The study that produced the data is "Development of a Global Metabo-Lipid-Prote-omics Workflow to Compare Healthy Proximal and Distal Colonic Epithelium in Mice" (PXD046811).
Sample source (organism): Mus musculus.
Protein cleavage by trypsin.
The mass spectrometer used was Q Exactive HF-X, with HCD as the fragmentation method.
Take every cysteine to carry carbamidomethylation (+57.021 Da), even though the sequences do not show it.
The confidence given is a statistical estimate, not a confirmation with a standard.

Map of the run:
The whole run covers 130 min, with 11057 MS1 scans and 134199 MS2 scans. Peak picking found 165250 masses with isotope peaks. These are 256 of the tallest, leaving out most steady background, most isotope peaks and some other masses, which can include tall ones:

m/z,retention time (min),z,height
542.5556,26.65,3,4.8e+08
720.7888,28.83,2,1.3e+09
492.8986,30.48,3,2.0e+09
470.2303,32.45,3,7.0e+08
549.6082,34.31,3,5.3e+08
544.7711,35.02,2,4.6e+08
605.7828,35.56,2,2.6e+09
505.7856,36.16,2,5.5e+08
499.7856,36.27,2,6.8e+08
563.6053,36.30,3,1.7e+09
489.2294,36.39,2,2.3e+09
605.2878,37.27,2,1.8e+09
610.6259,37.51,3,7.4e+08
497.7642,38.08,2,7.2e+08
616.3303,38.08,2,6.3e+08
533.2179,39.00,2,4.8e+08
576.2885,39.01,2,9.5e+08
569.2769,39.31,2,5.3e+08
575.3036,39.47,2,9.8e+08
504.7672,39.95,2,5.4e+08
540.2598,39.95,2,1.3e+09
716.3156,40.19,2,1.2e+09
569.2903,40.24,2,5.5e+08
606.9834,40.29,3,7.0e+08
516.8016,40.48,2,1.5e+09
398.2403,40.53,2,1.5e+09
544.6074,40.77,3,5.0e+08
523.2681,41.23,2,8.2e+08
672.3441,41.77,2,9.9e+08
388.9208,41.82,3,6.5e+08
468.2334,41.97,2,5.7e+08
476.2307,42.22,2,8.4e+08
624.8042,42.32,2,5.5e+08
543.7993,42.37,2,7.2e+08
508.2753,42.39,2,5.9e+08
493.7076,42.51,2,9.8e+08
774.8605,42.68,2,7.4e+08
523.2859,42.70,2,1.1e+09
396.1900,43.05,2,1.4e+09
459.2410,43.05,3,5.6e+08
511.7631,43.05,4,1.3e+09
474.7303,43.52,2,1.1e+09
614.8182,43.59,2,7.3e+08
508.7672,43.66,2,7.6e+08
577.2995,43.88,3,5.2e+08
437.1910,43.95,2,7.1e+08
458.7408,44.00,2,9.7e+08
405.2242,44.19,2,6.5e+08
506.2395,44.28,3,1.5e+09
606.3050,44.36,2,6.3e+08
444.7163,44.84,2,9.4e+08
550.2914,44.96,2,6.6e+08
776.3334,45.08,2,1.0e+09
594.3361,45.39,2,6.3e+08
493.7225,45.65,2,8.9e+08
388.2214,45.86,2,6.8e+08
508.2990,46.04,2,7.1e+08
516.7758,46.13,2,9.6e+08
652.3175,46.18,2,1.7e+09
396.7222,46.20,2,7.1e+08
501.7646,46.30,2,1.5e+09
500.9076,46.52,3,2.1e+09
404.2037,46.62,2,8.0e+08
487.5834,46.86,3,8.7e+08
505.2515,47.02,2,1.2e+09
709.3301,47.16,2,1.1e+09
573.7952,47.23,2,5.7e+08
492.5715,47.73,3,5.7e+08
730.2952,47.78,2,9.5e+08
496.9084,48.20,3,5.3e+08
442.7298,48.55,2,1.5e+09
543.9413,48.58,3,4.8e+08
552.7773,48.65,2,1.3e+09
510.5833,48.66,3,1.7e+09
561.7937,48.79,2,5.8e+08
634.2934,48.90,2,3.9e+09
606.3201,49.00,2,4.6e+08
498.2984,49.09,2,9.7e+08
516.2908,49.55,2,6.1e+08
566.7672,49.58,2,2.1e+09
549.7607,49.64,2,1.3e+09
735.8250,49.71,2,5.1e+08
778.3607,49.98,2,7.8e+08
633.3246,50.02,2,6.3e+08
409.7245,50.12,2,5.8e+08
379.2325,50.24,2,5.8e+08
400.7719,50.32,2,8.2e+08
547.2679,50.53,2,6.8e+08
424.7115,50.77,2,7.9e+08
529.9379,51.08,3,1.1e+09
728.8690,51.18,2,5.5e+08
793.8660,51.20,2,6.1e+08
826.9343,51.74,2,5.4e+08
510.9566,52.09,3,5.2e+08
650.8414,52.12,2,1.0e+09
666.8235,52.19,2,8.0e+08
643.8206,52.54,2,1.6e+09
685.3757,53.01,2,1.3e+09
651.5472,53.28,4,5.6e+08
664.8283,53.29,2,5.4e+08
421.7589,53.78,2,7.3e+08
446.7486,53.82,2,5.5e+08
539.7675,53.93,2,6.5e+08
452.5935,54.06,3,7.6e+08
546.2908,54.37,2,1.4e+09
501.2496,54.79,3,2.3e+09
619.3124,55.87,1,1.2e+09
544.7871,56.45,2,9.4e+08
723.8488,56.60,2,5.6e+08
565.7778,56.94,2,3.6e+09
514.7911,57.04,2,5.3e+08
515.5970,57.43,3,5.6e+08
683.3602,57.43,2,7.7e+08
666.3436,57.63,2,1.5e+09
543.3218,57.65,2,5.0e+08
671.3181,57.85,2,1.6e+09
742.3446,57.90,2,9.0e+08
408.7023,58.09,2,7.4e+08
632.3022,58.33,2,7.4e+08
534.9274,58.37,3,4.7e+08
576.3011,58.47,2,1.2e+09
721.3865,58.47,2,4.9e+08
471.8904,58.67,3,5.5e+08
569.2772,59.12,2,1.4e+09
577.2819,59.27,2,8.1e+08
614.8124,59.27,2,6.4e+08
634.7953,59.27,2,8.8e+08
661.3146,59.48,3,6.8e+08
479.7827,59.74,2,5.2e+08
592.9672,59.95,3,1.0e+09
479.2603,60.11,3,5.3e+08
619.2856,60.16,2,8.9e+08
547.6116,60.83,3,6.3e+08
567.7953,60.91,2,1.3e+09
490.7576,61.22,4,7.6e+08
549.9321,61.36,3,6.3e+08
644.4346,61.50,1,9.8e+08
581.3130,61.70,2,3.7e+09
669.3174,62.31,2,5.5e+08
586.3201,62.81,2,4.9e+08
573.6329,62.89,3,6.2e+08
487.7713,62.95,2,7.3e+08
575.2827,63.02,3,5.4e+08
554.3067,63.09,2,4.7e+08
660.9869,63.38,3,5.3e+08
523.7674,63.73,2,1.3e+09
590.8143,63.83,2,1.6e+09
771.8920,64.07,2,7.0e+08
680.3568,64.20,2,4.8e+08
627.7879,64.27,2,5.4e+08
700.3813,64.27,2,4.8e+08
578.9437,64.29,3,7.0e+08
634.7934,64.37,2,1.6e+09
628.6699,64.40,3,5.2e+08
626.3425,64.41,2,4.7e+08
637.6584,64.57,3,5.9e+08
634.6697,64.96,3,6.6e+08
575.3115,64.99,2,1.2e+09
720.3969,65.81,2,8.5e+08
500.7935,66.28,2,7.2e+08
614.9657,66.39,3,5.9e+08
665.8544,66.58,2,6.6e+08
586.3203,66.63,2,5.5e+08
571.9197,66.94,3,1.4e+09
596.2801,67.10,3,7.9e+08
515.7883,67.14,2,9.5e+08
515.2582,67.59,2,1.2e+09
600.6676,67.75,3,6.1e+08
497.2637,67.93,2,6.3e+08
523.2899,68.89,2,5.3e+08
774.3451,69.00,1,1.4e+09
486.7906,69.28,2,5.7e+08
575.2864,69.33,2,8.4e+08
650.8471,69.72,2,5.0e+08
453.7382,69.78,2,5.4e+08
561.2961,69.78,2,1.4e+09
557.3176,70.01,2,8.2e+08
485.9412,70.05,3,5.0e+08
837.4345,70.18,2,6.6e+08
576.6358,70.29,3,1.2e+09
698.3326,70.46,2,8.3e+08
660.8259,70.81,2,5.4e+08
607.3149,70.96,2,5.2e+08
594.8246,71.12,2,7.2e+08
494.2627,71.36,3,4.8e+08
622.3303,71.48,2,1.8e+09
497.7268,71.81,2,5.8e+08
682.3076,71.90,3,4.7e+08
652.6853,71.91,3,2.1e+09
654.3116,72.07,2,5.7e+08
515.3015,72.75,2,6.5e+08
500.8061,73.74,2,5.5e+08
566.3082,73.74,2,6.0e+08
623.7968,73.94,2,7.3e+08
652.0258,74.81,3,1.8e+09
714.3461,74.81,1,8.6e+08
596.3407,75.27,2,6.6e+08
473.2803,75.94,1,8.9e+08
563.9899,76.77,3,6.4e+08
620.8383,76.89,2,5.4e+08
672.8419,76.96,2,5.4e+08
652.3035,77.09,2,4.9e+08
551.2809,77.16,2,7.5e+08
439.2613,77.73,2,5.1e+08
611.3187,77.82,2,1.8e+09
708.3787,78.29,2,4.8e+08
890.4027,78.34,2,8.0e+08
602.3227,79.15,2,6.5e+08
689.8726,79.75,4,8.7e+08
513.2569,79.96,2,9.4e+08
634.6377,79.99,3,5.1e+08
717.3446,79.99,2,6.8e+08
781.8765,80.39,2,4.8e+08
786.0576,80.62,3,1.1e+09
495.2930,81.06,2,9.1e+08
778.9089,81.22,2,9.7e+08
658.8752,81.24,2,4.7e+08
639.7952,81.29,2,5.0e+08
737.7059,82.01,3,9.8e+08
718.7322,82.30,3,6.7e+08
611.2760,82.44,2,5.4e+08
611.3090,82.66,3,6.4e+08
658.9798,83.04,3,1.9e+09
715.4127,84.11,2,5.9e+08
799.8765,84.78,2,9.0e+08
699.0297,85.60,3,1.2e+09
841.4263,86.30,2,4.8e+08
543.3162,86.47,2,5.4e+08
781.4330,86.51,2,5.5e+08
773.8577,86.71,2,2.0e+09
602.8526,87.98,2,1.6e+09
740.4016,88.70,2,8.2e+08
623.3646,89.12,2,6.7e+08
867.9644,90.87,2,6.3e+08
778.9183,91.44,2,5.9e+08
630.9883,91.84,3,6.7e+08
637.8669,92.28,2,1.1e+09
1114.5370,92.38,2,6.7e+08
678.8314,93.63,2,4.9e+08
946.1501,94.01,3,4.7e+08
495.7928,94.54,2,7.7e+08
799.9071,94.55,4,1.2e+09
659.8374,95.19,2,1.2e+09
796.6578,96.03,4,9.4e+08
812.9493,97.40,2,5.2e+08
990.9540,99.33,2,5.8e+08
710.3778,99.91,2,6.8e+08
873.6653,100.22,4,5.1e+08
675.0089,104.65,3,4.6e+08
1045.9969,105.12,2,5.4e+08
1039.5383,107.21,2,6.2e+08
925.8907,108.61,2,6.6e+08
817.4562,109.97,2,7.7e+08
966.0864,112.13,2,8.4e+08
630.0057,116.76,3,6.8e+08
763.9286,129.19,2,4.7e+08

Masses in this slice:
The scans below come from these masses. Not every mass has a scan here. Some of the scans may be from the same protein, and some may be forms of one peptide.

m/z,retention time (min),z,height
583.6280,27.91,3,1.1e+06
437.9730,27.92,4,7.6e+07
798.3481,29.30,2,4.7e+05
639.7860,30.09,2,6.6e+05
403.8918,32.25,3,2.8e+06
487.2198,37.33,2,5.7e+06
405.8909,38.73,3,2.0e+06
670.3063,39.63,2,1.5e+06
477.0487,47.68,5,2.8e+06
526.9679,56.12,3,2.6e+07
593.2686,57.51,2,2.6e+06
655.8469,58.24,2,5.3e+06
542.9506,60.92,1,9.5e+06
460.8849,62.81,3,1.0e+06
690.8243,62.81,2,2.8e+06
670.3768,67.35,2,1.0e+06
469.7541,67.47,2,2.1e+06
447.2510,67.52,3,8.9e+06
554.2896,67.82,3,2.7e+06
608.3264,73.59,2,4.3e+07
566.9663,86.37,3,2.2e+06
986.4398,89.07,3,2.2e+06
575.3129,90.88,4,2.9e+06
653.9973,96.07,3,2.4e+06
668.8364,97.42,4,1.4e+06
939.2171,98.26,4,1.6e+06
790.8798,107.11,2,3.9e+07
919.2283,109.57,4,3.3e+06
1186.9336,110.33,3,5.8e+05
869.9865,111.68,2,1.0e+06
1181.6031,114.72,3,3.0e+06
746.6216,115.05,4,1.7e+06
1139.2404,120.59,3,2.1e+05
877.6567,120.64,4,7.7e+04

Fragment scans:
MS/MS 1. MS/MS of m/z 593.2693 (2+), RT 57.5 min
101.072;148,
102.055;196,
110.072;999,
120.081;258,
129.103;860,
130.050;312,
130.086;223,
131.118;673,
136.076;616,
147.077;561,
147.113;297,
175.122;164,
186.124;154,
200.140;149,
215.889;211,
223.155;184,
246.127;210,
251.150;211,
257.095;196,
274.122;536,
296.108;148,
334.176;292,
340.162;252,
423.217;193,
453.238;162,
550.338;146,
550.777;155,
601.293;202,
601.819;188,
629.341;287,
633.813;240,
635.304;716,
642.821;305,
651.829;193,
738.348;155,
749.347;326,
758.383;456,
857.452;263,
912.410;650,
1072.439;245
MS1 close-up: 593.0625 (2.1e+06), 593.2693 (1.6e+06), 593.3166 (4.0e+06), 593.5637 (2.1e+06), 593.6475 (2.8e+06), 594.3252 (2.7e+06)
Peak labels: 102.055 imm(E); 120.081 imm(F); 129.103 y1-18; 130.086 y1-17; 136.076 imm(Y); 147.113 y1; 246.127 a2; 274.122 b2; 635.304 y5; 749.347 y6; 912.410 y7; 1072.439 y8
Top candidate: LCYNPDFEK
Estimated confidence: 99%
Source protein: Glutathione S-transferase Mu 1 (Gstm1, P10649)

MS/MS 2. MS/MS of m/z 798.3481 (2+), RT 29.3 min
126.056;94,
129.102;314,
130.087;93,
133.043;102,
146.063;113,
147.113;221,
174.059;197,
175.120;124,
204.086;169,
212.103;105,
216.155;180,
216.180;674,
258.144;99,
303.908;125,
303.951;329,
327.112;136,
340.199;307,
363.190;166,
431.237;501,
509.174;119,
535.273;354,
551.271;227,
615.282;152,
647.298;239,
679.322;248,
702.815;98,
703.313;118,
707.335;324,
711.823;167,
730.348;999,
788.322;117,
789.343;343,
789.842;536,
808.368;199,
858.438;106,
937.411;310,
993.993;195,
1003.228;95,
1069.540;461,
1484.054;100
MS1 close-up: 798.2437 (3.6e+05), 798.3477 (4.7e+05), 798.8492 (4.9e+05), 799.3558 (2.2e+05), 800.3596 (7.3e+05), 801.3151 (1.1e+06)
Peak labels: 129.102 y1-18; 130.087 y1-17; 146.063 a1; 147.113 y1; 174.059 b1; 258.144 y2-18; 363.190 y3; 551.271 y5; 647.298 y12^2; 679.322 y7; 702.815 y13-18^2; 703.313 y13-17^2; 711.823 y13^2; 788.322 b6; 789.343 precursor-18^2; 789.842 precursor-17^2; 808.368 y8; 937.411 y9
Top candidate: (+42.01)-MENNKEEGASTSEK
Estimated confidence: 99%
Source protein: Transcriptional regulator ATRX (Atrx, Q61687)

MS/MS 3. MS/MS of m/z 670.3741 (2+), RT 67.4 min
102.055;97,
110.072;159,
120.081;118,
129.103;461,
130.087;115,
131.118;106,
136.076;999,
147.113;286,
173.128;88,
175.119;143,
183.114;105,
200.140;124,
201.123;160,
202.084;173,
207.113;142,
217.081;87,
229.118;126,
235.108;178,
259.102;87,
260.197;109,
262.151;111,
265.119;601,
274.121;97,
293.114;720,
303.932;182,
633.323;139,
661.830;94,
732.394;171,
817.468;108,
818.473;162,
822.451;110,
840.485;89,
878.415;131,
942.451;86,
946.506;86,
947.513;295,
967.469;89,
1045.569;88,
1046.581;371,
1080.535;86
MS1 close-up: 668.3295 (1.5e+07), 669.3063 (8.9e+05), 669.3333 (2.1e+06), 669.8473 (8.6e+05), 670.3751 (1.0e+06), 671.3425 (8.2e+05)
Peak labels: 102.055 imm(E); 110.072 imm(H); 129.103 y1-18; 130.087 y1-17; 147.113 y1; 173.128 a2; 183.114 b2-18; 201.123 b2; 260.197 y2; 1080.535 b11
Top candidate: VTGEVHIGGVMLK
Estimated confidence: 90%
Source protein: Fermitin family homolog 2 (Fermt2, Q8CIB5)

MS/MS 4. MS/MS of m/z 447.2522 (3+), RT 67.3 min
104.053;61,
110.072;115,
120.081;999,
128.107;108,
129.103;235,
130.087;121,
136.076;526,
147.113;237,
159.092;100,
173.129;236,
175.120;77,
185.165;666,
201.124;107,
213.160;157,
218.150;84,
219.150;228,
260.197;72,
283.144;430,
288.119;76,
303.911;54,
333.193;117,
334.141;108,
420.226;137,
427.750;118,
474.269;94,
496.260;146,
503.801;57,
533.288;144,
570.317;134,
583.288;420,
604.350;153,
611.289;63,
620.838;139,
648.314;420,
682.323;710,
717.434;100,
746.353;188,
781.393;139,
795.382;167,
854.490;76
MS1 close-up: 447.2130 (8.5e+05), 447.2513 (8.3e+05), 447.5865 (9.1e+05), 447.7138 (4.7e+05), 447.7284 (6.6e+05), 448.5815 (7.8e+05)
The same neutral mass as scan 3, in a different charge state and at about the same time. Shared peaks include that scan's b2, y1 and y2.
Peak labels: 104.053 imm(M); 110.072 imm(H); 129.103 y1-18; 130.087 y1-17; 147.113 y1; 173.129 a2; 201.124 b2; 260.197 y2; 288.119 TGE internal; 427.750 y8^2; 533.288 y10-17^2; 570.317 y11^2; 604.350 y6; 620.838 y12^2; 717.434 y7; 854.490 y8
Top candidate: VTGEVHIGGVMLK
Estimated confidence: 99%
Source protein: Fermitin family homolog 2 (Fermt2, Q8CIB5)
Probable co-eluting peptide: LVADFMAK (2+, m/z 447.74): 213.160 b2; 218.150 y2; 496.260 y4; 611.289 y5; 682.323 y6; 781.393 y7

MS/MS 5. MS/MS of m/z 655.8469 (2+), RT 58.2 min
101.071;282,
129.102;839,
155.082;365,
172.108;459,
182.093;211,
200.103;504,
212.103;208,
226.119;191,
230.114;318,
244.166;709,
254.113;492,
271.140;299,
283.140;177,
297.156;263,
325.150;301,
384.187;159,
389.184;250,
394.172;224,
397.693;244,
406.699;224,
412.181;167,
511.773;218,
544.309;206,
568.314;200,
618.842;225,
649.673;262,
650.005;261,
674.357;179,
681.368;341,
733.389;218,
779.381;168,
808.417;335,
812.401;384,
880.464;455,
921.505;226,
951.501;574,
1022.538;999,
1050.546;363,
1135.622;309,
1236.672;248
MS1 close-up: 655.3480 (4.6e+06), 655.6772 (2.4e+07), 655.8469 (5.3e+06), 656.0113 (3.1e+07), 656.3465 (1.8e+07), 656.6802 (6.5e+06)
Peak labels: 101.071 imm(Q); 129.102 y1-18; 389.184 b3; 921.505 b7; 1050.546 b8
Top candidate: KMEIYQKENK
Estimated confidence: 40%
Other candidates: MKEIAEAYLGGK via the M+1 peak (confidence 30%); none of these (confidence 30%)
Different peptides fit this precursor.
Source protein: CDK-activating kinase assembly factor MAT1 (Mnat1, P51949), if the peptide is right
Probable co-eluting peptide: QAAASATQTIAAAQHAASAPK (3+, m/z 655.68): 200.103 b2; 244.166 y2; 271.140 b3; 544.309 y6; 681.368 y7; 880.464 y9; 951.501 y10; 1022.538 y11; 1135.622 y12; 1236.672 y13

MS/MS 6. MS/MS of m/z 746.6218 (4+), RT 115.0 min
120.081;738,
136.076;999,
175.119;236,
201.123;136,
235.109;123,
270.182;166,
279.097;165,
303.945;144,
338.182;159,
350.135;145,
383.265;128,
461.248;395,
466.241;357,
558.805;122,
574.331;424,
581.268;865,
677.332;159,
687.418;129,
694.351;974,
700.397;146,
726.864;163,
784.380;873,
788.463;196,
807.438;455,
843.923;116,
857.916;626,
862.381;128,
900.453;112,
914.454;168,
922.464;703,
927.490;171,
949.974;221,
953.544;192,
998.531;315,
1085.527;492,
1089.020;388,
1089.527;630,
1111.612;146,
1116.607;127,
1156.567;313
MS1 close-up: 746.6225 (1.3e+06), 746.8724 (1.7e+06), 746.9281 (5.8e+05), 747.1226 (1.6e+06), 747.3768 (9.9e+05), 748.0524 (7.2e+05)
Peak labels: 120.081 imm(F); 136.076 imm(Y); 175.119 y1; 201.123 VT internal; 235.109 AY internal; 279.097 YD internal; 338.182 y2; 350.135 AYD internal; 466.241 y3; 581.268 y4; 677.332 b11^2; 694.351 y5; 726.864 b12^2; 784.380 b13^2; 807.438 y6; 857.916 b14^2; 862.381 b7; 914.454 b15^2; 922.464 y7; 949.974 b16^2; 1085.527 y8; 1089.020 b18^2; 1089.527 b18^2 isotope; 1156.567 y9
Top candidate: RPW(+31.99)FAGDKVTYVDFLAYDILDQYR
Estimated confidence: 80%
Other candidates: none of these (confidence 20%)
Source protein: Glutathione S-transferase Mu 1 (Gstm1, P10649) (or a close relative), if the peptide is right

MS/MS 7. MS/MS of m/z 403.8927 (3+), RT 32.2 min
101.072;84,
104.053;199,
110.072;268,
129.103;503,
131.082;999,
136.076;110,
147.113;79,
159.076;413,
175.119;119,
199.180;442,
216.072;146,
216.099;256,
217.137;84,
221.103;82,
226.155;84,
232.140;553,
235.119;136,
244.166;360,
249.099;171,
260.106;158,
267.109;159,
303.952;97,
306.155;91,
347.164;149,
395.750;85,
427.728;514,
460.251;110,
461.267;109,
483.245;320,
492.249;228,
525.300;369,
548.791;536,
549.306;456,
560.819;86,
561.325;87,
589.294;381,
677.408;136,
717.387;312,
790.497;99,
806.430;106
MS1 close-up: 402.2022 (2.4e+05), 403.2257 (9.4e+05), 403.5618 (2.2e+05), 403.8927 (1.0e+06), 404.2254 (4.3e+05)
Peak labels: 110.072 imm(H); 175.119 y1; 199.180 a2; 232.140 y2; 249.099 EH-18 internal; 267.109 EH internal; 347.164 y3; 427.728 y7^2; 460.251 y4; 483.245 y8-18^2; 492.249 y8^2; 548.791 y9^2; 589.294 y5; 717.387 y6
Top candidate: LLEHKEIDGR
Estimated confidence: 99%
Source protein: 26S proteasome regulatory subunit 10B (Psmc6, P62334)

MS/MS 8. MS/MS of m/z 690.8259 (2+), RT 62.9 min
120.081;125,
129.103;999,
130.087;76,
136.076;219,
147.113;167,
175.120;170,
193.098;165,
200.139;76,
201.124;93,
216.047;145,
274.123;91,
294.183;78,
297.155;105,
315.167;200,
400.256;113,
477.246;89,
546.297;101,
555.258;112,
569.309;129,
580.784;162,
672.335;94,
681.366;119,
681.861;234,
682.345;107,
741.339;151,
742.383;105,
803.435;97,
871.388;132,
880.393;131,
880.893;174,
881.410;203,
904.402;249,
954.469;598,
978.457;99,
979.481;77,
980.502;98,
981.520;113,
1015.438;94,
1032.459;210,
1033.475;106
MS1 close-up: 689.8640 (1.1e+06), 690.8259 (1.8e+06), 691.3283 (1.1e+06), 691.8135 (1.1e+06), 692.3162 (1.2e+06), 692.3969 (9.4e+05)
Peak labels: 120.081 imm(F); 129.103 y1-18; 130.087 y1-17; 136.076 imm(Y); 147.113 y1; 193.098 a2; 294.183 y2; 477.246 b4; 555.258 y4; 580.784 y8^2; 741.339 y5; 904.402 y6; 1015.438 y7-17; 1032.459 y7
Top candidate: GYKQYWCTFK
Estimated confidence: 99%
Source protein: Fermitin family homolog 2 (Fermt2, Q8CIB5)

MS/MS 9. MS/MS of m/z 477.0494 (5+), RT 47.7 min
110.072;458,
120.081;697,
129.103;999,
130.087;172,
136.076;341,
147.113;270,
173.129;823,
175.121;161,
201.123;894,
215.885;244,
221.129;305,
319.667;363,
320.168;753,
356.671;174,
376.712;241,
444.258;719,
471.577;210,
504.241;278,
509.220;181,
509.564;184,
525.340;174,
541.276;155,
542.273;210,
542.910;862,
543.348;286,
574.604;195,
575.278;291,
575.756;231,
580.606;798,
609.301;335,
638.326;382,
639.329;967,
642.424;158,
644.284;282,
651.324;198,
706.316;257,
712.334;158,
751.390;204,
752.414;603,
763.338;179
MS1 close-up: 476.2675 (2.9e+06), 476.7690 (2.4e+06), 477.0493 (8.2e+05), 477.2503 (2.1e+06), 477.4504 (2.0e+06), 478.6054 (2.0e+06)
Peak labels: 110.072 imm(H); 129.103 y1-18; 130.087 y1-17; 147.113 y1; 356.671 y7^2; 504.241 y5; 509.220 y13^3; 525.340 b5-18; 542.910 y14^3; 543.348 b5; 575.278 y6; 575.756 y10^2; 580.606 y15^3; 642.424 b6; 644.284 y11^2; 712.334 y7; 763.338 y13^2
Top candidate: VKLTTVLTTHHHWDHAGGNEK
Estimated confidence: 99%
Source protein: Hydroxyacylglutathione hydrolase, mitochondrial (Hagh, Q99KB8)

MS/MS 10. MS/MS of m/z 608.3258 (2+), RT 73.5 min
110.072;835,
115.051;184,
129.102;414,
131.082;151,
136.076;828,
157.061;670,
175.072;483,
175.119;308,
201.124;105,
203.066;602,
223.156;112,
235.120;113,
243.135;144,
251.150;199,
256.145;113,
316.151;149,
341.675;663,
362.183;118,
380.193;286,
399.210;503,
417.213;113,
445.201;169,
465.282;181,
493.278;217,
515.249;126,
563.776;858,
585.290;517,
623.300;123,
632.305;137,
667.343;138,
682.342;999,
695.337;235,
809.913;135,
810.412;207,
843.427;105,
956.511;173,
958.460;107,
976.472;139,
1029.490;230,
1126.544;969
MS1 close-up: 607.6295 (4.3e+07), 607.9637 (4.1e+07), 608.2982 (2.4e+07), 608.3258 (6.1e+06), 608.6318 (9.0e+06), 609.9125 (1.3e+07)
Peak labels: 129.102 y1-18; 136.076 imm(Y); 843.427 y7; 956.511 y8
Top candidate: MKLYSEFLGK
Estimated confidence: 60%
Other candidates: none of these (confidence 40%)
Source protein: Glutathione S-transferase Mu 1 (Gstm1, P10649) (or a close relative), if the peptide is right

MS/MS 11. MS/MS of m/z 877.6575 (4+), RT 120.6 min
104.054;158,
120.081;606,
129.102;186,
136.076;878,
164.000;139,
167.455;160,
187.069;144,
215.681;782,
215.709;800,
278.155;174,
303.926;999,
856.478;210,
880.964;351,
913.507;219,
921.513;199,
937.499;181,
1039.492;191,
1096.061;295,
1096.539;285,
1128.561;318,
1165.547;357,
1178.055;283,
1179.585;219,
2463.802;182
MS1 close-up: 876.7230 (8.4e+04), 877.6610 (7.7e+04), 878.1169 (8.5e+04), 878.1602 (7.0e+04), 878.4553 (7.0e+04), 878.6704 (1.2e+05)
Peak labels: no assignments
Top candidate: not identified

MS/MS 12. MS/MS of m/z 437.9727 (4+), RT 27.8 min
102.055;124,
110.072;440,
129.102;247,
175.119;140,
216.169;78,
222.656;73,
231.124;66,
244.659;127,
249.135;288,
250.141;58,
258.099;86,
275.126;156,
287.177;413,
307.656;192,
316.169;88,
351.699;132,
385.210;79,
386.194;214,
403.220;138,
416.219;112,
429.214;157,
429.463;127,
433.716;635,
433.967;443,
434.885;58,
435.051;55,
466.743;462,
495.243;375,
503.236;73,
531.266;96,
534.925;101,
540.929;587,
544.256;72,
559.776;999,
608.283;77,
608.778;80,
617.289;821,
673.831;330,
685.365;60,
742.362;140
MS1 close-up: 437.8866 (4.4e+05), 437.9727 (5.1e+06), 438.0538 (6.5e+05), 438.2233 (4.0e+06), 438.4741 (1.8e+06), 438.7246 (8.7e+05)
Peak labels: 102.055 imm(E); 110.072 imm(H); 175.119 y1; 222.656 y3^2; 249.135 b2-17; 250.141 b4-17^2; 275.126 HH internal; 287.177 y4^2; 307.656 b5-17^2; 316.169 b5^2; 351.699 y5^2; 385.210 b3-18; 386.194 b3-17; 403.220 b3; 416.219 y6^2; 433.716 precursor-17^4; 433.967 precursor-17^4 isotope; 466.743 y7^2; 495.243 y12^3; 503.236 HHLD internal; 531.266 y8^2; 540.929 y13^3; 559.776 y9^2; 608.283 y10-18^2; 608.778 y10-17^2; 617.289 y10^2; 673.831 y11^2; 685.365 y5-17; 742.362 y12^2
Top candidate: KHHLDGETEEERIR
Estimated confidence: 99%
Source protein: Glutathione S-transferase Mu 1 (Gstm1, P10649)

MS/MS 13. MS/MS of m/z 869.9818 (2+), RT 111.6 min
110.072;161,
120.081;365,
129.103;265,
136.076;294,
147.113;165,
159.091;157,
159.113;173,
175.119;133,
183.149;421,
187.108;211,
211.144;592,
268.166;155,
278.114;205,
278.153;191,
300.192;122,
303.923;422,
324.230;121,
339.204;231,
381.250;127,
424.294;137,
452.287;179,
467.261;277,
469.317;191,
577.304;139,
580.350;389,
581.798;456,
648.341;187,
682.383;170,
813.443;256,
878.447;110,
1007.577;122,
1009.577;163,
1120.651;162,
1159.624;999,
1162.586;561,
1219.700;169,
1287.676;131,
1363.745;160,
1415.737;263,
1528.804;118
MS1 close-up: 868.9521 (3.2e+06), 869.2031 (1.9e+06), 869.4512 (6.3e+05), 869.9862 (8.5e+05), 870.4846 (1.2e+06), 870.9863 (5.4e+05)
Peak labels: 129.103 y1-18; 147.113 y1; 183.149 a2; 211.144 b2; 268.166 PIG internal; 278.153 y2; 324.230 b3; 339.204 QPL internal; 381.250 b4; 424.294 a5; 452.287 b5; 467.261 PIGAQ internal; 577.304 y5; 580.350 b6; 648.341 y6; 813.443 y16^2; 878.447 y8; 1159.624 y11; 1219.700 b13; 1287.676 y12; 1415.737 y14; 1528.804 y15
Top candidate: LPIGAQPLAMVAGLEMK
Estimated confidence: 99%
Source protein: Inositol polyphosphate 5-phosphatase OCRL (Ocrl, Q6NVF0)

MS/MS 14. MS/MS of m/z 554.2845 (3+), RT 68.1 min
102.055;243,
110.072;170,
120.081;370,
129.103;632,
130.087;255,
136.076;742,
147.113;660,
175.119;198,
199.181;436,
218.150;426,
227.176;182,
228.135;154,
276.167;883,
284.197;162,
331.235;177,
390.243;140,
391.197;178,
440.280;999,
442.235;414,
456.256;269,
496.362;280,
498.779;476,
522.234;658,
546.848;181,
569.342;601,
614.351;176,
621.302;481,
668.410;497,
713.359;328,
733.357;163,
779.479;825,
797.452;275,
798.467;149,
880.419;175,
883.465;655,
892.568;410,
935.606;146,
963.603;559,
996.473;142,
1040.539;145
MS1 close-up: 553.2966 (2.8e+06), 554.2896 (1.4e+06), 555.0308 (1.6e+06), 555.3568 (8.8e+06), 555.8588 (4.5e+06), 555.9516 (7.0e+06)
Peak labels: 102.055 imm(E); 175.119 y1; 276.167 y2; 391.197 y3; 456.256 b4; 522.234 y4; 569.342 b5; 621.302 y5; 668.410 b6; 797.452 b7; 1040.539 b9
Top candidate: IRADIVEN(+0.98)QVMDTR
Estimated confidence: 80%
Other candidates: IRADIVENQ(+0.98)VMDTR (confidence 20%)
Same sequence; the site is what is uncertain.
Source protein: Glutathione S-transferase Mu 1 (Gstm1, P10649)

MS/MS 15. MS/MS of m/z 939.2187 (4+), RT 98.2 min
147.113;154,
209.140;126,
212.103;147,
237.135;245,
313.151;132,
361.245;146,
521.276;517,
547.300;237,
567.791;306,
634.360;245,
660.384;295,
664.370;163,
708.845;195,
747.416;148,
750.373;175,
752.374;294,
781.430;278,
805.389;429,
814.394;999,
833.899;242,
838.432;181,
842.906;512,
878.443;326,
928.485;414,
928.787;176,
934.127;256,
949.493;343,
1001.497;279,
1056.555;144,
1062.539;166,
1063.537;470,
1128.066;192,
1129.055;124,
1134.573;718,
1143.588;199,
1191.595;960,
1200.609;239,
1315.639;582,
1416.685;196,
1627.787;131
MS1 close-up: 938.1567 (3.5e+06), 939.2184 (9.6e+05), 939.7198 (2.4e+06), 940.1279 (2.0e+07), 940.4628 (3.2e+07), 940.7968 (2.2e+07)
Peak labels: 147.113 y1; 664.370 y6; 750.373 y15^2; 752.374 b20^3; 838.432 y8; 1001.497 y9; 1062.539 b19^2; 1128.066 b20^2; 1191.595 y23^2
Top candidate: KKLDDQSEDEALELEGPLIMPGSGSIYSSPGLYSK
Estimated confidence: 60%
Other candidates: none of these (confidence 40%)
Source protein: Fermitin family homolog 2 (Fermt2, Q8CIB5), if the peptide is right

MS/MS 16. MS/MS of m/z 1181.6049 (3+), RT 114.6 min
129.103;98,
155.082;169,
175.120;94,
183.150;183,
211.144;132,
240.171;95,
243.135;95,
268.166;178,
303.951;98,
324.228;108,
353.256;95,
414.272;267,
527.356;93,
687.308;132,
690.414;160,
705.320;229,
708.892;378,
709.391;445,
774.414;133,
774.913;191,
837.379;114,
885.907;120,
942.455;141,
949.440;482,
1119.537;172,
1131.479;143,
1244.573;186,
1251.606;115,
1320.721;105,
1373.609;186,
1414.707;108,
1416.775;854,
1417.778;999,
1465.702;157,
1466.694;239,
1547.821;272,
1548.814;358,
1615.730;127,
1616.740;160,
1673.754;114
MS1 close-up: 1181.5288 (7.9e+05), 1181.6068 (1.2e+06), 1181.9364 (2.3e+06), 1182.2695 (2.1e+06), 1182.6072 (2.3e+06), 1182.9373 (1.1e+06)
Peak labels: 129.103 y1-18; 268.166 GPL internal; 324.228 PLI internal; 414.272 y4; 527.356 y5; 687.308 b12^2; 690.414 y6; 708.892 y14^2; 709.391 y14^2 isotope; 774.414 y15^2; 774.913 y15^2 isotope; 1131.479 b10; 1244.573 b11; 1373.609 b12; 1416.775 y14; 1417.778 y14 isotope; 1547.821 y15; 1548.814 y15 isotope; 1615.730 b14; 1616.740 b14 isotope
Top candidate: KLDDQSEDEALELEGPLIMPGSGTDVLYIGPLK
Estimated confidence: 90%
Source protein: a variant or close relative of Fermitin family homolog 2 (Fermt2, Q8CIB5)

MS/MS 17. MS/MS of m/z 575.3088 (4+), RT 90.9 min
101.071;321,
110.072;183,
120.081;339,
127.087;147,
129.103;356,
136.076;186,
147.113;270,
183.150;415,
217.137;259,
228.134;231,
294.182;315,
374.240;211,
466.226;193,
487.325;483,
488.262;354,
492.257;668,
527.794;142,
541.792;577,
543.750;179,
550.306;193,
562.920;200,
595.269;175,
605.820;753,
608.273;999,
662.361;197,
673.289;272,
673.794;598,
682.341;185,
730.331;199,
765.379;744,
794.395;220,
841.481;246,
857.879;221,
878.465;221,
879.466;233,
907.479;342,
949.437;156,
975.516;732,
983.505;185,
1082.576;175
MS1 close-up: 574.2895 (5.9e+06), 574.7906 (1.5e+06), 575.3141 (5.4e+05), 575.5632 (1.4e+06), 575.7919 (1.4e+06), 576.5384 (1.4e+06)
Peak labels: 101.071 imm(Q); 110.072 imm(H); 120.081 imm(F); 129.103 y1-18; 147.113 y1; 228.134 LN internal; 294.182 y2; 466.226 y4; 488.262 y9^2; 492.257 b9^2; 541.792 b10^2; 595.269 y5; 605.820 b11^2; 662.361 b12^2; 765.379 y7; 878.465 y8; 879.466 y8 isotope; 975.516 y9; 983.505 b9; 1082.576 b10
Top candidate: SKLNHNAAFVQIPIGLEGDFK
Estimated confidence: 90%
Source protein: Elongation factor G, mitochondrial (Gfm1, Q8K0D5)

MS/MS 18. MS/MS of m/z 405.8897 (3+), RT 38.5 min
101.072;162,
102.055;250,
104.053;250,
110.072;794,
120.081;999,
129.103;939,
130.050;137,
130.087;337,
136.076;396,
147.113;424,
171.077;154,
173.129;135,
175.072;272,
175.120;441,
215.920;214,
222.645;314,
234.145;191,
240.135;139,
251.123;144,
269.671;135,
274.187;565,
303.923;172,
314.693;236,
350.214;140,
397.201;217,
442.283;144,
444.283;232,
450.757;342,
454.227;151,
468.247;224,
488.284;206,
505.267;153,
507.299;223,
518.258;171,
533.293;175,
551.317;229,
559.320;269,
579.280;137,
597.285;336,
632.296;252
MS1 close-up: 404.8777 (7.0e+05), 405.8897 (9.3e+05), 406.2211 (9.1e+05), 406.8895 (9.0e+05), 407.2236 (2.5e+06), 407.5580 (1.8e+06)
Peak labels: 110.072 imm(H); 129.103 y1-18; 130.087 y1-17; 136.076 imm(Y); 147.113 y1; 175.072 a2; 222.645 y4^2; 444.283 y4; 450.757 y7^2; 507.299 y8^2
Top candidate: DSIYRHPSLK
Estimated confidence: 90%
Source protein: Transcriptional regulator ATRX (Atrx, Q61687)

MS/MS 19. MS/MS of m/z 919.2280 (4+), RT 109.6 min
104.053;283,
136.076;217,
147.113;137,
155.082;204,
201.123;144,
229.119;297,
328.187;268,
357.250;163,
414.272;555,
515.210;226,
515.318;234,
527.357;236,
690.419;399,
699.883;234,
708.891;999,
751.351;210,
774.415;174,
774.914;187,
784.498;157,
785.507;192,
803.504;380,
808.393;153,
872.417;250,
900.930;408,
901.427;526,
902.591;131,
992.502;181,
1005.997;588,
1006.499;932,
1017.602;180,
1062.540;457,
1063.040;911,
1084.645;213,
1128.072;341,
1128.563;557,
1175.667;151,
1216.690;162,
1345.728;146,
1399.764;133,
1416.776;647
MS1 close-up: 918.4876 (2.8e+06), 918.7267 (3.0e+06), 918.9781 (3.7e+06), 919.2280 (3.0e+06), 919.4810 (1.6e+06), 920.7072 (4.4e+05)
Peak labels: 104.053 imm(M); 136.076 imm(Y); 147.113 y1; 155.082 GP internal; 201.123 LD-28 internal; 229.119 LD internal; 328.187 DVL internal; 357.250 y3; 414.272 y4; 515.210 PGSGTD internal; 527.357 y5; 690.419 y6; 699.883 y14-18^2; 708.891 y14^2; 751.351 b13^2; 774.415 y15^2; 774.914 y15^2 isotope; 803.504 y7; 872.417 b15^2; 900.930 b16^2; 901.427 b16^2 isotope; 1005.997 b18^2; 1006.499 b18^2 isotope; 1017.602 y9; 1062.540 b19^2; 1063.040 b19^2 isotope; 1175.667 y11; 1416.776 y14
Top candidate: KKLDDQSEDEALELEGPLIMPGSGTDVLYIGPLK via the M+3 peak
Estimated confidence: 90%
Source protein: a variant or close relative of Fermitin family homolog 2 (Fermt2, Q8CIB5)

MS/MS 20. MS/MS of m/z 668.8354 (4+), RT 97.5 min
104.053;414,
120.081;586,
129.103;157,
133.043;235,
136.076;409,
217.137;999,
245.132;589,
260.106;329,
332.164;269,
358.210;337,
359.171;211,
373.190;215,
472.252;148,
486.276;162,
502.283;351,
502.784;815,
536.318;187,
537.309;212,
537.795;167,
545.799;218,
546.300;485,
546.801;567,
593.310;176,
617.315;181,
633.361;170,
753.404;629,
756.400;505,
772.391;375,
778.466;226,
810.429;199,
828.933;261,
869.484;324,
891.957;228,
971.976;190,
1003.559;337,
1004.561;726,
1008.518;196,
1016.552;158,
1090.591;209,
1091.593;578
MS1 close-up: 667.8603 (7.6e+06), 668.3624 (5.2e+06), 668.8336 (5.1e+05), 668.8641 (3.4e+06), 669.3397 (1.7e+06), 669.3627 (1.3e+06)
Peak labels: 104.053 imm(M); 120.081 imm(F); 129.103 y1-18; 133.043 imm(C(cam)); 136.076 imm(Y); 260.106 b2; 373.190 b3; 486.276 b4; 617.315 b5; 633.361 y5; 753.404 y12^2; 810.429 y13^2; 891.957 y14^2; 971.976 y15^2
Top candidate: MQLIMLCYNPDFEKQKPEFLK
Estimated confidence: 99%
Source protein: Glutathione S-transferase Mu 1 (Gstm1, P10649)

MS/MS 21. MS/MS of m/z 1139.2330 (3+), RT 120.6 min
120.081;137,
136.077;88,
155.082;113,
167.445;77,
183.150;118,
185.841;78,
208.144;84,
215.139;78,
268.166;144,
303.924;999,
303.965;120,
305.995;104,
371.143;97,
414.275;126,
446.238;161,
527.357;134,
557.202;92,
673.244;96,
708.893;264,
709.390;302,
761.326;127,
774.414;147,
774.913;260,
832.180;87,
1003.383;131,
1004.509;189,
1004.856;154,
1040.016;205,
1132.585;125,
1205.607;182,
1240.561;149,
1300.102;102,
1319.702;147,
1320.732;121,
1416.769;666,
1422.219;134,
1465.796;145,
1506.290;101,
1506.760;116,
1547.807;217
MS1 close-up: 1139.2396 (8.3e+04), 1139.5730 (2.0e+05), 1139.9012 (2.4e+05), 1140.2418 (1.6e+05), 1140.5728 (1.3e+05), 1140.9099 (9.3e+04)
Peak labels: 136.077 imm(Y); 268.166 GPL internal; 414.275 y4; 527.357 y5; 708.893 y14^2; 709.390 y14^2 isotope; 774.414 y15^2; 774.913 y15^2 isotope; 1003.383 b9; 1319.702 y13; 1416.769 y14; 1547.807 y15
Top candidate: LDDQSEDEALELEGPLIMPGSGTDVLYIGPLK via the M+1 peak
Estimated confidence: 60%
Other candidates: none of these (confidence 40%)
Source protein: a variant or close relative of Fermitin family homolog 2 (Fermt2, Q8CIB5), if the peptide is right

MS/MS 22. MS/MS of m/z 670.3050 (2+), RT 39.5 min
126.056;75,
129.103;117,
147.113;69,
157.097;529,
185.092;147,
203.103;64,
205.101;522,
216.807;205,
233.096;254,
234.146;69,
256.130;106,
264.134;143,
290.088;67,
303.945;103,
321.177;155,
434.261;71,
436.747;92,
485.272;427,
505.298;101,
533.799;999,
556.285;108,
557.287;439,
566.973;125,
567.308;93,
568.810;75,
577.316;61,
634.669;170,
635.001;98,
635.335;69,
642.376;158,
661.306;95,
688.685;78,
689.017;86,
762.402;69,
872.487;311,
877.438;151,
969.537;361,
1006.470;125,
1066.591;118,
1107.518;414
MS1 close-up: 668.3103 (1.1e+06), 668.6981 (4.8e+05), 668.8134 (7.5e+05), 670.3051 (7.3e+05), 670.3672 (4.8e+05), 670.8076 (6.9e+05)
Peak labels: 129.103 y1-18; 147.113 y1; 205.101 a2; 233.096 b2; 234.146 y2; 321.177 y3; 434.261 y4; 505.298 y5; 661.306 precursor-18^2; 762.402 y7; 877.438 y8; 1006.470 y9; 1107.518 y10
Top candidate: TMTEDQEALSSK
Estimated confidence: 99%
Source protein: GRIP and coiled-coil domain-containing protein 2 (Gcc2, Q8CHG3)

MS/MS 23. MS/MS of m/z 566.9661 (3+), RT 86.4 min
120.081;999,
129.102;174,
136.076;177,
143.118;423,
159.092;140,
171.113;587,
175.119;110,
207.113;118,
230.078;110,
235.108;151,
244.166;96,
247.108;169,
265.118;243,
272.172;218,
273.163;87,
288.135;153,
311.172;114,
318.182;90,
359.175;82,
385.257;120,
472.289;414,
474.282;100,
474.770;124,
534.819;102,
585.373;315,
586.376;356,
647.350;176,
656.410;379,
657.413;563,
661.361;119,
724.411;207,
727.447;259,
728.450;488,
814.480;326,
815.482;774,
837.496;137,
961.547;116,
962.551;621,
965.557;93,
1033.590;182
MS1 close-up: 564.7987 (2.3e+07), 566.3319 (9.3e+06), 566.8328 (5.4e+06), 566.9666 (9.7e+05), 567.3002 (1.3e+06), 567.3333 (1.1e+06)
Peak labels: 136.076 imm(Y); 175.119 y1; 265.118 a2; 474.770 y8-17^2; 647.350 y11^2; 724.411 y6; 837.496 y7; 965.557 y8
Top candidate: EYLDNVQLGHILER
Estimated confidence: 90%
Source protein: ATP-binding cassette sub-family D member 3 (Abcd3, P55096)
Probable co-eluting peptide: VAFSAALSLPR (2+, m/z 566.33): 171.113 b2; 272.172 y2; 318.182 b3; 385.257 y3; 472.289 y4; 585.373 y5; 656.410 y6; 727.447 y7; 814.480 y8; 961.547 y9

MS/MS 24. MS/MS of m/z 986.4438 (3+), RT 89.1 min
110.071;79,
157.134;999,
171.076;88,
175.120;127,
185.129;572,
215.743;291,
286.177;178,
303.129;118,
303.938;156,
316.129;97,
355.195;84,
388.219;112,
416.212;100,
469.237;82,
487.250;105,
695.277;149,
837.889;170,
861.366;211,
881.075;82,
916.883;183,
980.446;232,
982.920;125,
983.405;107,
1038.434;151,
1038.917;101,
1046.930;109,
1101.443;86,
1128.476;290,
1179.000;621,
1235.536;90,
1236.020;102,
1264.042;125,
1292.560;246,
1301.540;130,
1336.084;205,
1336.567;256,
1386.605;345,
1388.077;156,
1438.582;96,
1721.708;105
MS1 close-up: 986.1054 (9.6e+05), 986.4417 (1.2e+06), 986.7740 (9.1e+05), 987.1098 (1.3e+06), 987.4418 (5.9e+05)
Peak labels: 175.120 y1; 1038.434 b19-17^2; 1046.930 b19^2; 1721.708 b15
Top candidate: EGGWDSVQDWM(+15.99)DVLSGGEKQRMAMAR via the M+2 peak
Estimated confidence: 15%
Other candidates: EGGWDSVQDWMDVLSGGEKQRM(+15.99)AMAR via the M+2 peak (confidence 10%); EGGWDSVQDWMDVLSGGEKQRMAM(+15.99)AR via the M+2 peak (confidence 10%); none of these (confidence 65%)
Same sequence; the site is what is uncertain.
Source protein: ATP-binding cassette sub-family D member 3 (Abcd3, P55096), if the peptide is right

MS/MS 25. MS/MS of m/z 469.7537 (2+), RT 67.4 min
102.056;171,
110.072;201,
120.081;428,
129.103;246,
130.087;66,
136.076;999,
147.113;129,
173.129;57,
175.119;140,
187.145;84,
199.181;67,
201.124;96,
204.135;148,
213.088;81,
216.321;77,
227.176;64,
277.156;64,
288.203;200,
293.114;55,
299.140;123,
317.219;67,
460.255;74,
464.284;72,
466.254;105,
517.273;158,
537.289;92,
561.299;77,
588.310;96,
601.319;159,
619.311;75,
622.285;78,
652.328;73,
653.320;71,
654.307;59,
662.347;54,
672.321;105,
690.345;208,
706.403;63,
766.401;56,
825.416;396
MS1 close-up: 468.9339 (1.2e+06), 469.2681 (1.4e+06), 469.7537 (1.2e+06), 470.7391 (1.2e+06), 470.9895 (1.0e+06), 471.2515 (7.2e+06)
Peak labels: 102.056 imm(E); 120.081 imm(F); 129.103 y1-18; 130.087 y1-17; 136.076 imm(Y); 147.113 y1; 204.135 y2; 277.156 b2; 317.219 y3; 464.284 y4; 622.285 b5; 662.347 y6; 825.416 y7
Top candidate: LYS(-18.01)EFLGK
Estimated confidence: 45%
Other candidates: LYSE(-18.01)FLGK (confidence 40%)
Same sequence; the site is what is uncertain.
Source protein: Glutathione S-transferase Mu 1 (Gstm1, P10649) (or a close relative)

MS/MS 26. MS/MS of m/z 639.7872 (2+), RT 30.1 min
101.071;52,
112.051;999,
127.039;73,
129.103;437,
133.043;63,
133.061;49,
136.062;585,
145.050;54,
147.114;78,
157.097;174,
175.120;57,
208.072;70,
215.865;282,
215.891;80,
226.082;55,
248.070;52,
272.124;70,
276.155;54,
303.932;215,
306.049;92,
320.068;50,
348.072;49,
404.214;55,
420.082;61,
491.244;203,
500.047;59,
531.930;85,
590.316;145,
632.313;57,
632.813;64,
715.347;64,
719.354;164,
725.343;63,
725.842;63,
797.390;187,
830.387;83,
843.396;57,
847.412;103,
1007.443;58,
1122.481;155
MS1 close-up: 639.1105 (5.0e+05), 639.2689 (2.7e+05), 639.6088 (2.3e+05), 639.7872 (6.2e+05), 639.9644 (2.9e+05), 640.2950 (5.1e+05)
Peak labels: 101.071 imm(Q); 129.103 a2; 133.043 imm(C(cam)); 147.114 y1; 157.097 b2; 272.124 b3; 276.155 y2; 404.214 y3; 491.244 y4; 590.316 y5; 719.354 y6; 830.387 y7-17; 847.412 y7; 1007.443 y8; 1122.481 y9
Top candidate: GVDCQEVSQEK
Estimated confidence: 99%
Source protein: Transcriptional regulator ATRX (Atrx, Q61687)

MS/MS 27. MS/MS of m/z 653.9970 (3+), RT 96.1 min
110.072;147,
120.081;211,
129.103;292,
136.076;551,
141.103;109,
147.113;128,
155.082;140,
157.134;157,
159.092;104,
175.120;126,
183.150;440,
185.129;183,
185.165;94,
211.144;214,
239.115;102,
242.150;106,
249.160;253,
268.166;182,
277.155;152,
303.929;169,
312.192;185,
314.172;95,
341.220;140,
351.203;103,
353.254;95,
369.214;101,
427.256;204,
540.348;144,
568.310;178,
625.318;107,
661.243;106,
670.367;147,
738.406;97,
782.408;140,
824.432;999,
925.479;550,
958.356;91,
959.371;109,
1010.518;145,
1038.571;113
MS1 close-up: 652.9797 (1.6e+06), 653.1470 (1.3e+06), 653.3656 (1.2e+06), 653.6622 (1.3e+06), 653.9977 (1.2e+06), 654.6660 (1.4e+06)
Peak labels: 110.072 imm(H); 129.103 y1-18; 136.076 imm(Y); 147.113 y1; 159.092 imm(W); 625.318 y5; 738.406 y6
Top candidate: IWTHPWCLQLDYISK
Estimated confidence: 60%
Other candidates: none of these (confidence 40%)
Source protein: Transcriptional regulator ATRX (Atrx, Q61687), if the peptide is right

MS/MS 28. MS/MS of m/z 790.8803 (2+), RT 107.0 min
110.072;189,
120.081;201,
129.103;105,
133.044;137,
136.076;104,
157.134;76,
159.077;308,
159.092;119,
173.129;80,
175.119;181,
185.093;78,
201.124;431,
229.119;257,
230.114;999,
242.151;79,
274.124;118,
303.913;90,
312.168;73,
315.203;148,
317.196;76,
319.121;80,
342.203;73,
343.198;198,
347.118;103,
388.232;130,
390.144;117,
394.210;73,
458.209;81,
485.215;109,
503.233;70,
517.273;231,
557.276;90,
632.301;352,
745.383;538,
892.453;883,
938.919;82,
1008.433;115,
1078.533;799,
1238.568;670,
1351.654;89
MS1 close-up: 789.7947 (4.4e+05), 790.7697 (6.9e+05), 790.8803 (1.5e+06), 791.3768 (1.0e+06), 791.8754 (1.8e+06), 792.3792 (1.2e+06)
Peak labels: 120.081 imm(F); 133.044 imm(C(cam)); 159.077 b2; 159.092 imm(W); 175.119 y1; 201.124 LD-28 internal; 229.119 LD internal; 230.114 b3; 242.151 GAL internal; 274.124 LC internal; 315.203 a4; 317.196 y3; 319.121 CW-28 internal; 343.198 b4; 347.118 CW internal; 388.232 y4; 485.215 b5-18; 503.233 b5; 517.273 y5; 632.301 y6; 745.383 y7; 892.453 y8; 1078.533 y9; 1238.568 y10; 1351.654 y11
Top candidate: TGALCWFLDEAAAR
Estimated confidence: 99%
Source protein: 6-phosphogluconolactonase (Pgls, Q9CQ60)

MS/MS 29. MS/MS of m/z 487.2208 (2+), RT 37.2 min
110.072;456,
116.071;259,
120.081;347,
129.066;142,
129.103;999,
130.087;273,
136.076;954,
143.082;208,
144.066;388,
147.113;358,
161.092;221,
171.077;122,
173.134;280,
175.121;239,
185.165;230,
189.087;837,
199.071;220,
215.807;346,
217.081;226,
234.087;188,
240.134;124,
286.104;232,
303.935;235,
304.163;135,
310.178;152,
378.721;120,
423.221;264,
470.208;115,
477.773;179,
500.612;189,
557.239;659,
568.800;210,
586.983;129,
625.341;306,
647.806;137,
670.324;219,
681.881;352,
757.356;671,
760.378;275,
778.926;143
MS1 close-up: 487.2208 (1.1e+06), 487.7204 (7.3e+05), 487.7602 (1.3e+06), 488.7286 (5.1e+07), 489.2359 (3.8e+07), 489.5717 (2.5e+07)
Peak labels: 129.103 y1-18; 130.087 y1-17; 136.076 imm(Y); 147.113 y1; 189.087 a2; 199.071 b2-18; 217.081 b2; 286.104 b3-18; 310.178 y2; 470.208 y3; 557.239 y4; 670.324 y5; 757.356 y6
Top candidate: DTSISCYK
Estimated confidence: 99%
Source protein: Fermitin family homolog 2 (Fermt2, Q8CIB5)

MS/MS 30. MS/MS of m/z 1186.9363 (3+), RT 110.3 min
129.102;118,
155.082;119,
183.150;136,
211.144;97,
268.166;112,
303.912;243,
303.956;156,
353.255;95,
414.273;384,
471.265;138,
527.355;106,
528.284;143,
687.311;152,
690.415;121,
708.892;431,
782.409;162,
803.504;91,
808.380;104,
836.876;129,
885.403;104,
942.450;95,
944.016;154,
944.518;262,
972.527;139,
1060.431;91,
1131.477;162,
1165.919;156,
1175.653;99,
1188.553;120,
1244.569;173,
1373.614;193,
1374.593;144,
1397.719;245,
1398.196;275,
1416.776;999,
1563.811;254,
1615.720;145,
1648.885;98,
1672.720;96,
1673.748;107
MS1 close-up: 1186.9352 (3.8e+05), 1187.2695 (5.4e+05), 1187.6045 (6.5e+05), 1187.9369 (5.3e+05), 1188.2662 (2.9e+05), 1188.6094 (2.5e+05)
Against scan 16, this peptide measures about 15.99 Da heavier. The peaks in common include that scan's b12, b12^2, b14, y4, y5, y6, y14 and y14^2. Moved by the same mass, divided by the ion's charge: scan 16's y15 to 1563.811, y15^2 to 782.409.
Peak labels: 129.102 y1-18; 155.082 GP internal; 183.150 PL-28 internal; 211.144 PL internal; 268.166 GPL internal; 414.273 y4; 471.265 PLIM(+15.99) internal; 527.355 y5; 687.311 b12^2; 690.415 y6; 708.892 y14^2; 782.409 y15^2; 803.504 y7; 808.380 b14^2; 836.876 b15^2; 885.403 b16^2; 944.016 y18^2; 944.518 y18^2 isotope; 972.527 y19^2; 1060.431 b9; 1131.477 b10; 1175.653 y11; 1244.569 b11; 1373.614 b12; 1416.776 y14; 1563.811 y15; 1615.720 b14
Top candidate: KLDDQSEDEALELEGPLIM(+15.99)PGSGTDVLYIGPLK
Estimated confidence: 90%
Source protein: a variant or close relative of Fermitin family homolog 2 (Fermt2, Q8CIB5)

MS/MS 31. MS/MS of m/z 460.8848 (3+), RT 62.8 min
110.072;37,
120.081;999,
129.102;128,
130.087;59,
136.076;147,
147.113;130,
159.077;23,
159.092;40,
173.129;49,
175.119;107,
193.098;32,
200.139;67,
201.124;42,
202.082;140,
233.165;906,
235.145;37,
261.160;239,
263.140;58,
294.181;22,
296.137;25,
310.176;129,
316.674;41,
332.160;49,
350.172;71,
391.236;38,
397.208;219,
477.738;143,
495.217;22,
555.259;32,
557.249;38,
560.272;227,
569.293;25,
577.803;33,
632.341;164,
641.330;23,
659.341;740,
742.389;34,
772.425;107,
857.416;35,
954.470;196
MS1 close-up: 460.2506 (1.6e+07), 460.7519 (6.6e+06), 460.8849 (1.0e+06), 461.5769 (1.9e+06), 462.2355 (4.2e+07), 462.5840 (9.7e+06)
Same neutral mass as scan 8, in a different charge state and at about the same time. The peaks in common include that scan's y1, y2 and y4.
Peak labels: 120.081 imm(F); 129.102 y1-18; 130.087 y1-17; 136.076 imm(Y); 147.113 y1; 159.092 imm(W); 193.098 a2; 294.181 y2; 332.160 b3-17; 555.259 y4
Top candidate: GYKQYWCTFK
Estimated confidence: 90%
Source protein: Fermitin family homolog 2 (Fermt2, Q8CIB5)

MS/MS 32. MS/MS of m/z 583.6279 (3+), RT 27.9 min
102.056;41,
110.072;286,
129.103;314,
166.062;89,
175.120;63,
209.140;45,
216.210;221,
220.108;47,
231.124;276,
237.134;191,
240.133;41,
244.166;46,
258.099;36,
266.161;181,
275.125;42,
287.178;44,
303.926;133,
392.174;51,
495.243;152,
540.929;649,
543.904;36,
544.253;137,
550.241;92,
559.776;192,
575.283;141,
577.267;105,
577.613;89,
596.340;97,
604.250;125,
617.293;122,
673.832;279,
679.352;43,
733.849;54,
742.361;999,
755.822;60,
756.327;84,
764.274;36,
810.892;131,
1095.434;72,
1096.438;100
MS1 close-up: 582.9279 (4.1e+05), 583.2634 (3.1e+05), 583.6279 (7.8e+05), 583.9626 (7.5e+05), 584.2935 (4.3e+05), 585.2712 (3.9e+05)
Same neutral mass as scan 12, in a different charge state and at about the same time. The peaks in common include that scan's y1, y4^2, y9^2, y10^2, y11^2, y12^2, y12^3 and y13^3.
Peak labels: 102.056 imm(E); 110.072 imm(H); 175.120 y1; 266.161 b2; 275.125 HH internal; 287.178 y4^2; 495.243 y12^3; 540.929 y13^3; 559.776 y9^2; 617.293 y10^2; 673.832 y11^2; 733.849 y12-17^2; 742.361 y12^2; 810.892 y13^2
Top candidate: KHHLDGETEEERIR
Estimated confidence: 99%
Source protein: Glutathione S-transferase Mu 1 (Gstm1, P10649)

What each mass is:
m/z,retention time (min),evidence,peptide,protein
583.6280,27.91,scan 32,KHHLDGETEEERIR,Gstm1
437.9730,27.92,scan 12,KHHLDGETEEERIR,Gstm1
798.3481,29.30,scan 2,(+42.01)-MENNKEEGASTSEK,Atrx
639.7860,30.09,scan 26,GVDCQEVSQEK,Atrx
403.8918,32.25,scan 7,LLEHKEIDGR,Psmc6
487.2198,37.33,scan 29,DTSISCYK,Fermt2
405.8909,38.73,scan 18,DSIYRHPSLK,Atrx
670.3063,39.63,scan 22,TMTEDQEALSSK,Gcc2
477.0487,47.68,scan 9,VKLTTVLTTHHHWDHAGGNEK,Hagh
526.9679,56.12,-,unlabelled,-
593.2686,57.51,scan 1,LCYNPDFEK,Gstm1
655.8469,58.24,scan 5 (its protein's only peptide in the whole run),KMEIYQKENK (only a guess),"Mnat1, if the peptide is right (rests on one peptide)"
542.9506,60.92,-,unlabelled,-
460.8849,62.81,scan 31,GYKQYWCTFK,Fermt2
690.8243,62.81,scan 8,GYKQYWCTFK,Fermt2
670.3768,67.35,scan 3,VTGEVHIGGVMLK,Fermt2
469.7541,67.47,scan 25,LYS(-18.01)EFLGK (site uncertain),Gstm1 (or a close relative)
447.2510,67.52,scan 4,VTGEVHIGGVMLK,Fermt2
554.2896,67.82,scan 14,IRADIVEN(+0.98)QVMDTR (site uncertain),Gstm1
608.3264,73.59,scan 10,MKLYSEFLGK (uncertain),"Gstm1 (or a close relative), if the peptide is right"
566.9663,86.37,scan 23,EYLDNVQLGHILER,Abcd3
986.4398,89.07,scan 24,EGGWDSVQDWM(+15.99)DVLSGGEKQRMAMAR via the M+2 peak (only a guess),"Abcd3, if the peptide is right"
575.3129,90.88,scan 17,SKLNHNAAFVQIPIGLEGDFK,Gfm1
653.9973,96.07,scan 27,IWTHPWCLQLDYISK (uncertain),"Atrx, if the peptide is right"
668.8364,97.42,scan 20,MQLIMLCYNPDFEKQKPEFLK,Gstm1
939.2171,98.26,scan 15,KKLDDQSEDEALELEGPLIMPGSGSIYSSPGLYSK (uncertain),"Fermt2, if the peptide is right"
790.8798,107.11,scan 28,TGALCWFLDEAAAR,Pgls
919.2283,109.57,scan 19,KKLDDQSEDEALELEGPLIMPGSGTDVLYIGPLK via the M+3 peak,a variant or close relative of Fermt2
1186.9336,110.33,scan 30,KLDDQSEDEALELEGPLIM(+15.99)PGSGTDVLYIGPLK,a variant or close relative of Fermt2
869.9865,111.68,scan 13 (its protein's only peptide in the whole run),LPIGAQPLAMVAGLEMK,Ocrl (rests on one peptide)
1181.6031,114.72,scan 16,KLDDQSEDEALELEGPLIMPGSGTDVLYIGPLK,a variant or close relative of Fermt2
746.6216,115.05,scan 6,RPW(+31.99)FAGDKVTYVDFLAYDILDQYR (uncertain),"Gstm1 (or a close relative), if the peptide is right"
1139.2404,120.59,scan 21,LDDQSEDEALELEGPLIMPGSGTDVLYIGPLK via the M+1 peak (uncertain),"a variant or close relative of Fermt2, if the peptide is right"
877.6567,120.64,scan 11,unlabelled,-

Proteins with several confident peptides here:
- Scans 1, 12, 14, 20, 25 and 32: 5 peptides of Glutathione S-transferase Mu 1 (Gstm1, P10649). These scans cover residues 83-129 and 137-144 of its 218 residues. 1 of the peptides could also come from a close relative. Scans 6 and 10 may belong here too.
- Scans 2, 18 and 26: 3 peptides of Transcriptional regulator ATRX (Atrx, Q61687). These scans cover residues 57-70, 183-192 and 594-604 of its 2476 residues. Scan 27 may belong here too.
- Scans 3, 4, 8, 16, 19, 29, 30 and 31: 5 peptides of Fermitin family homolog 2 (Fermt2, Q8CIB5) or of its close relatives. Scans 15 and 21 may belong here too.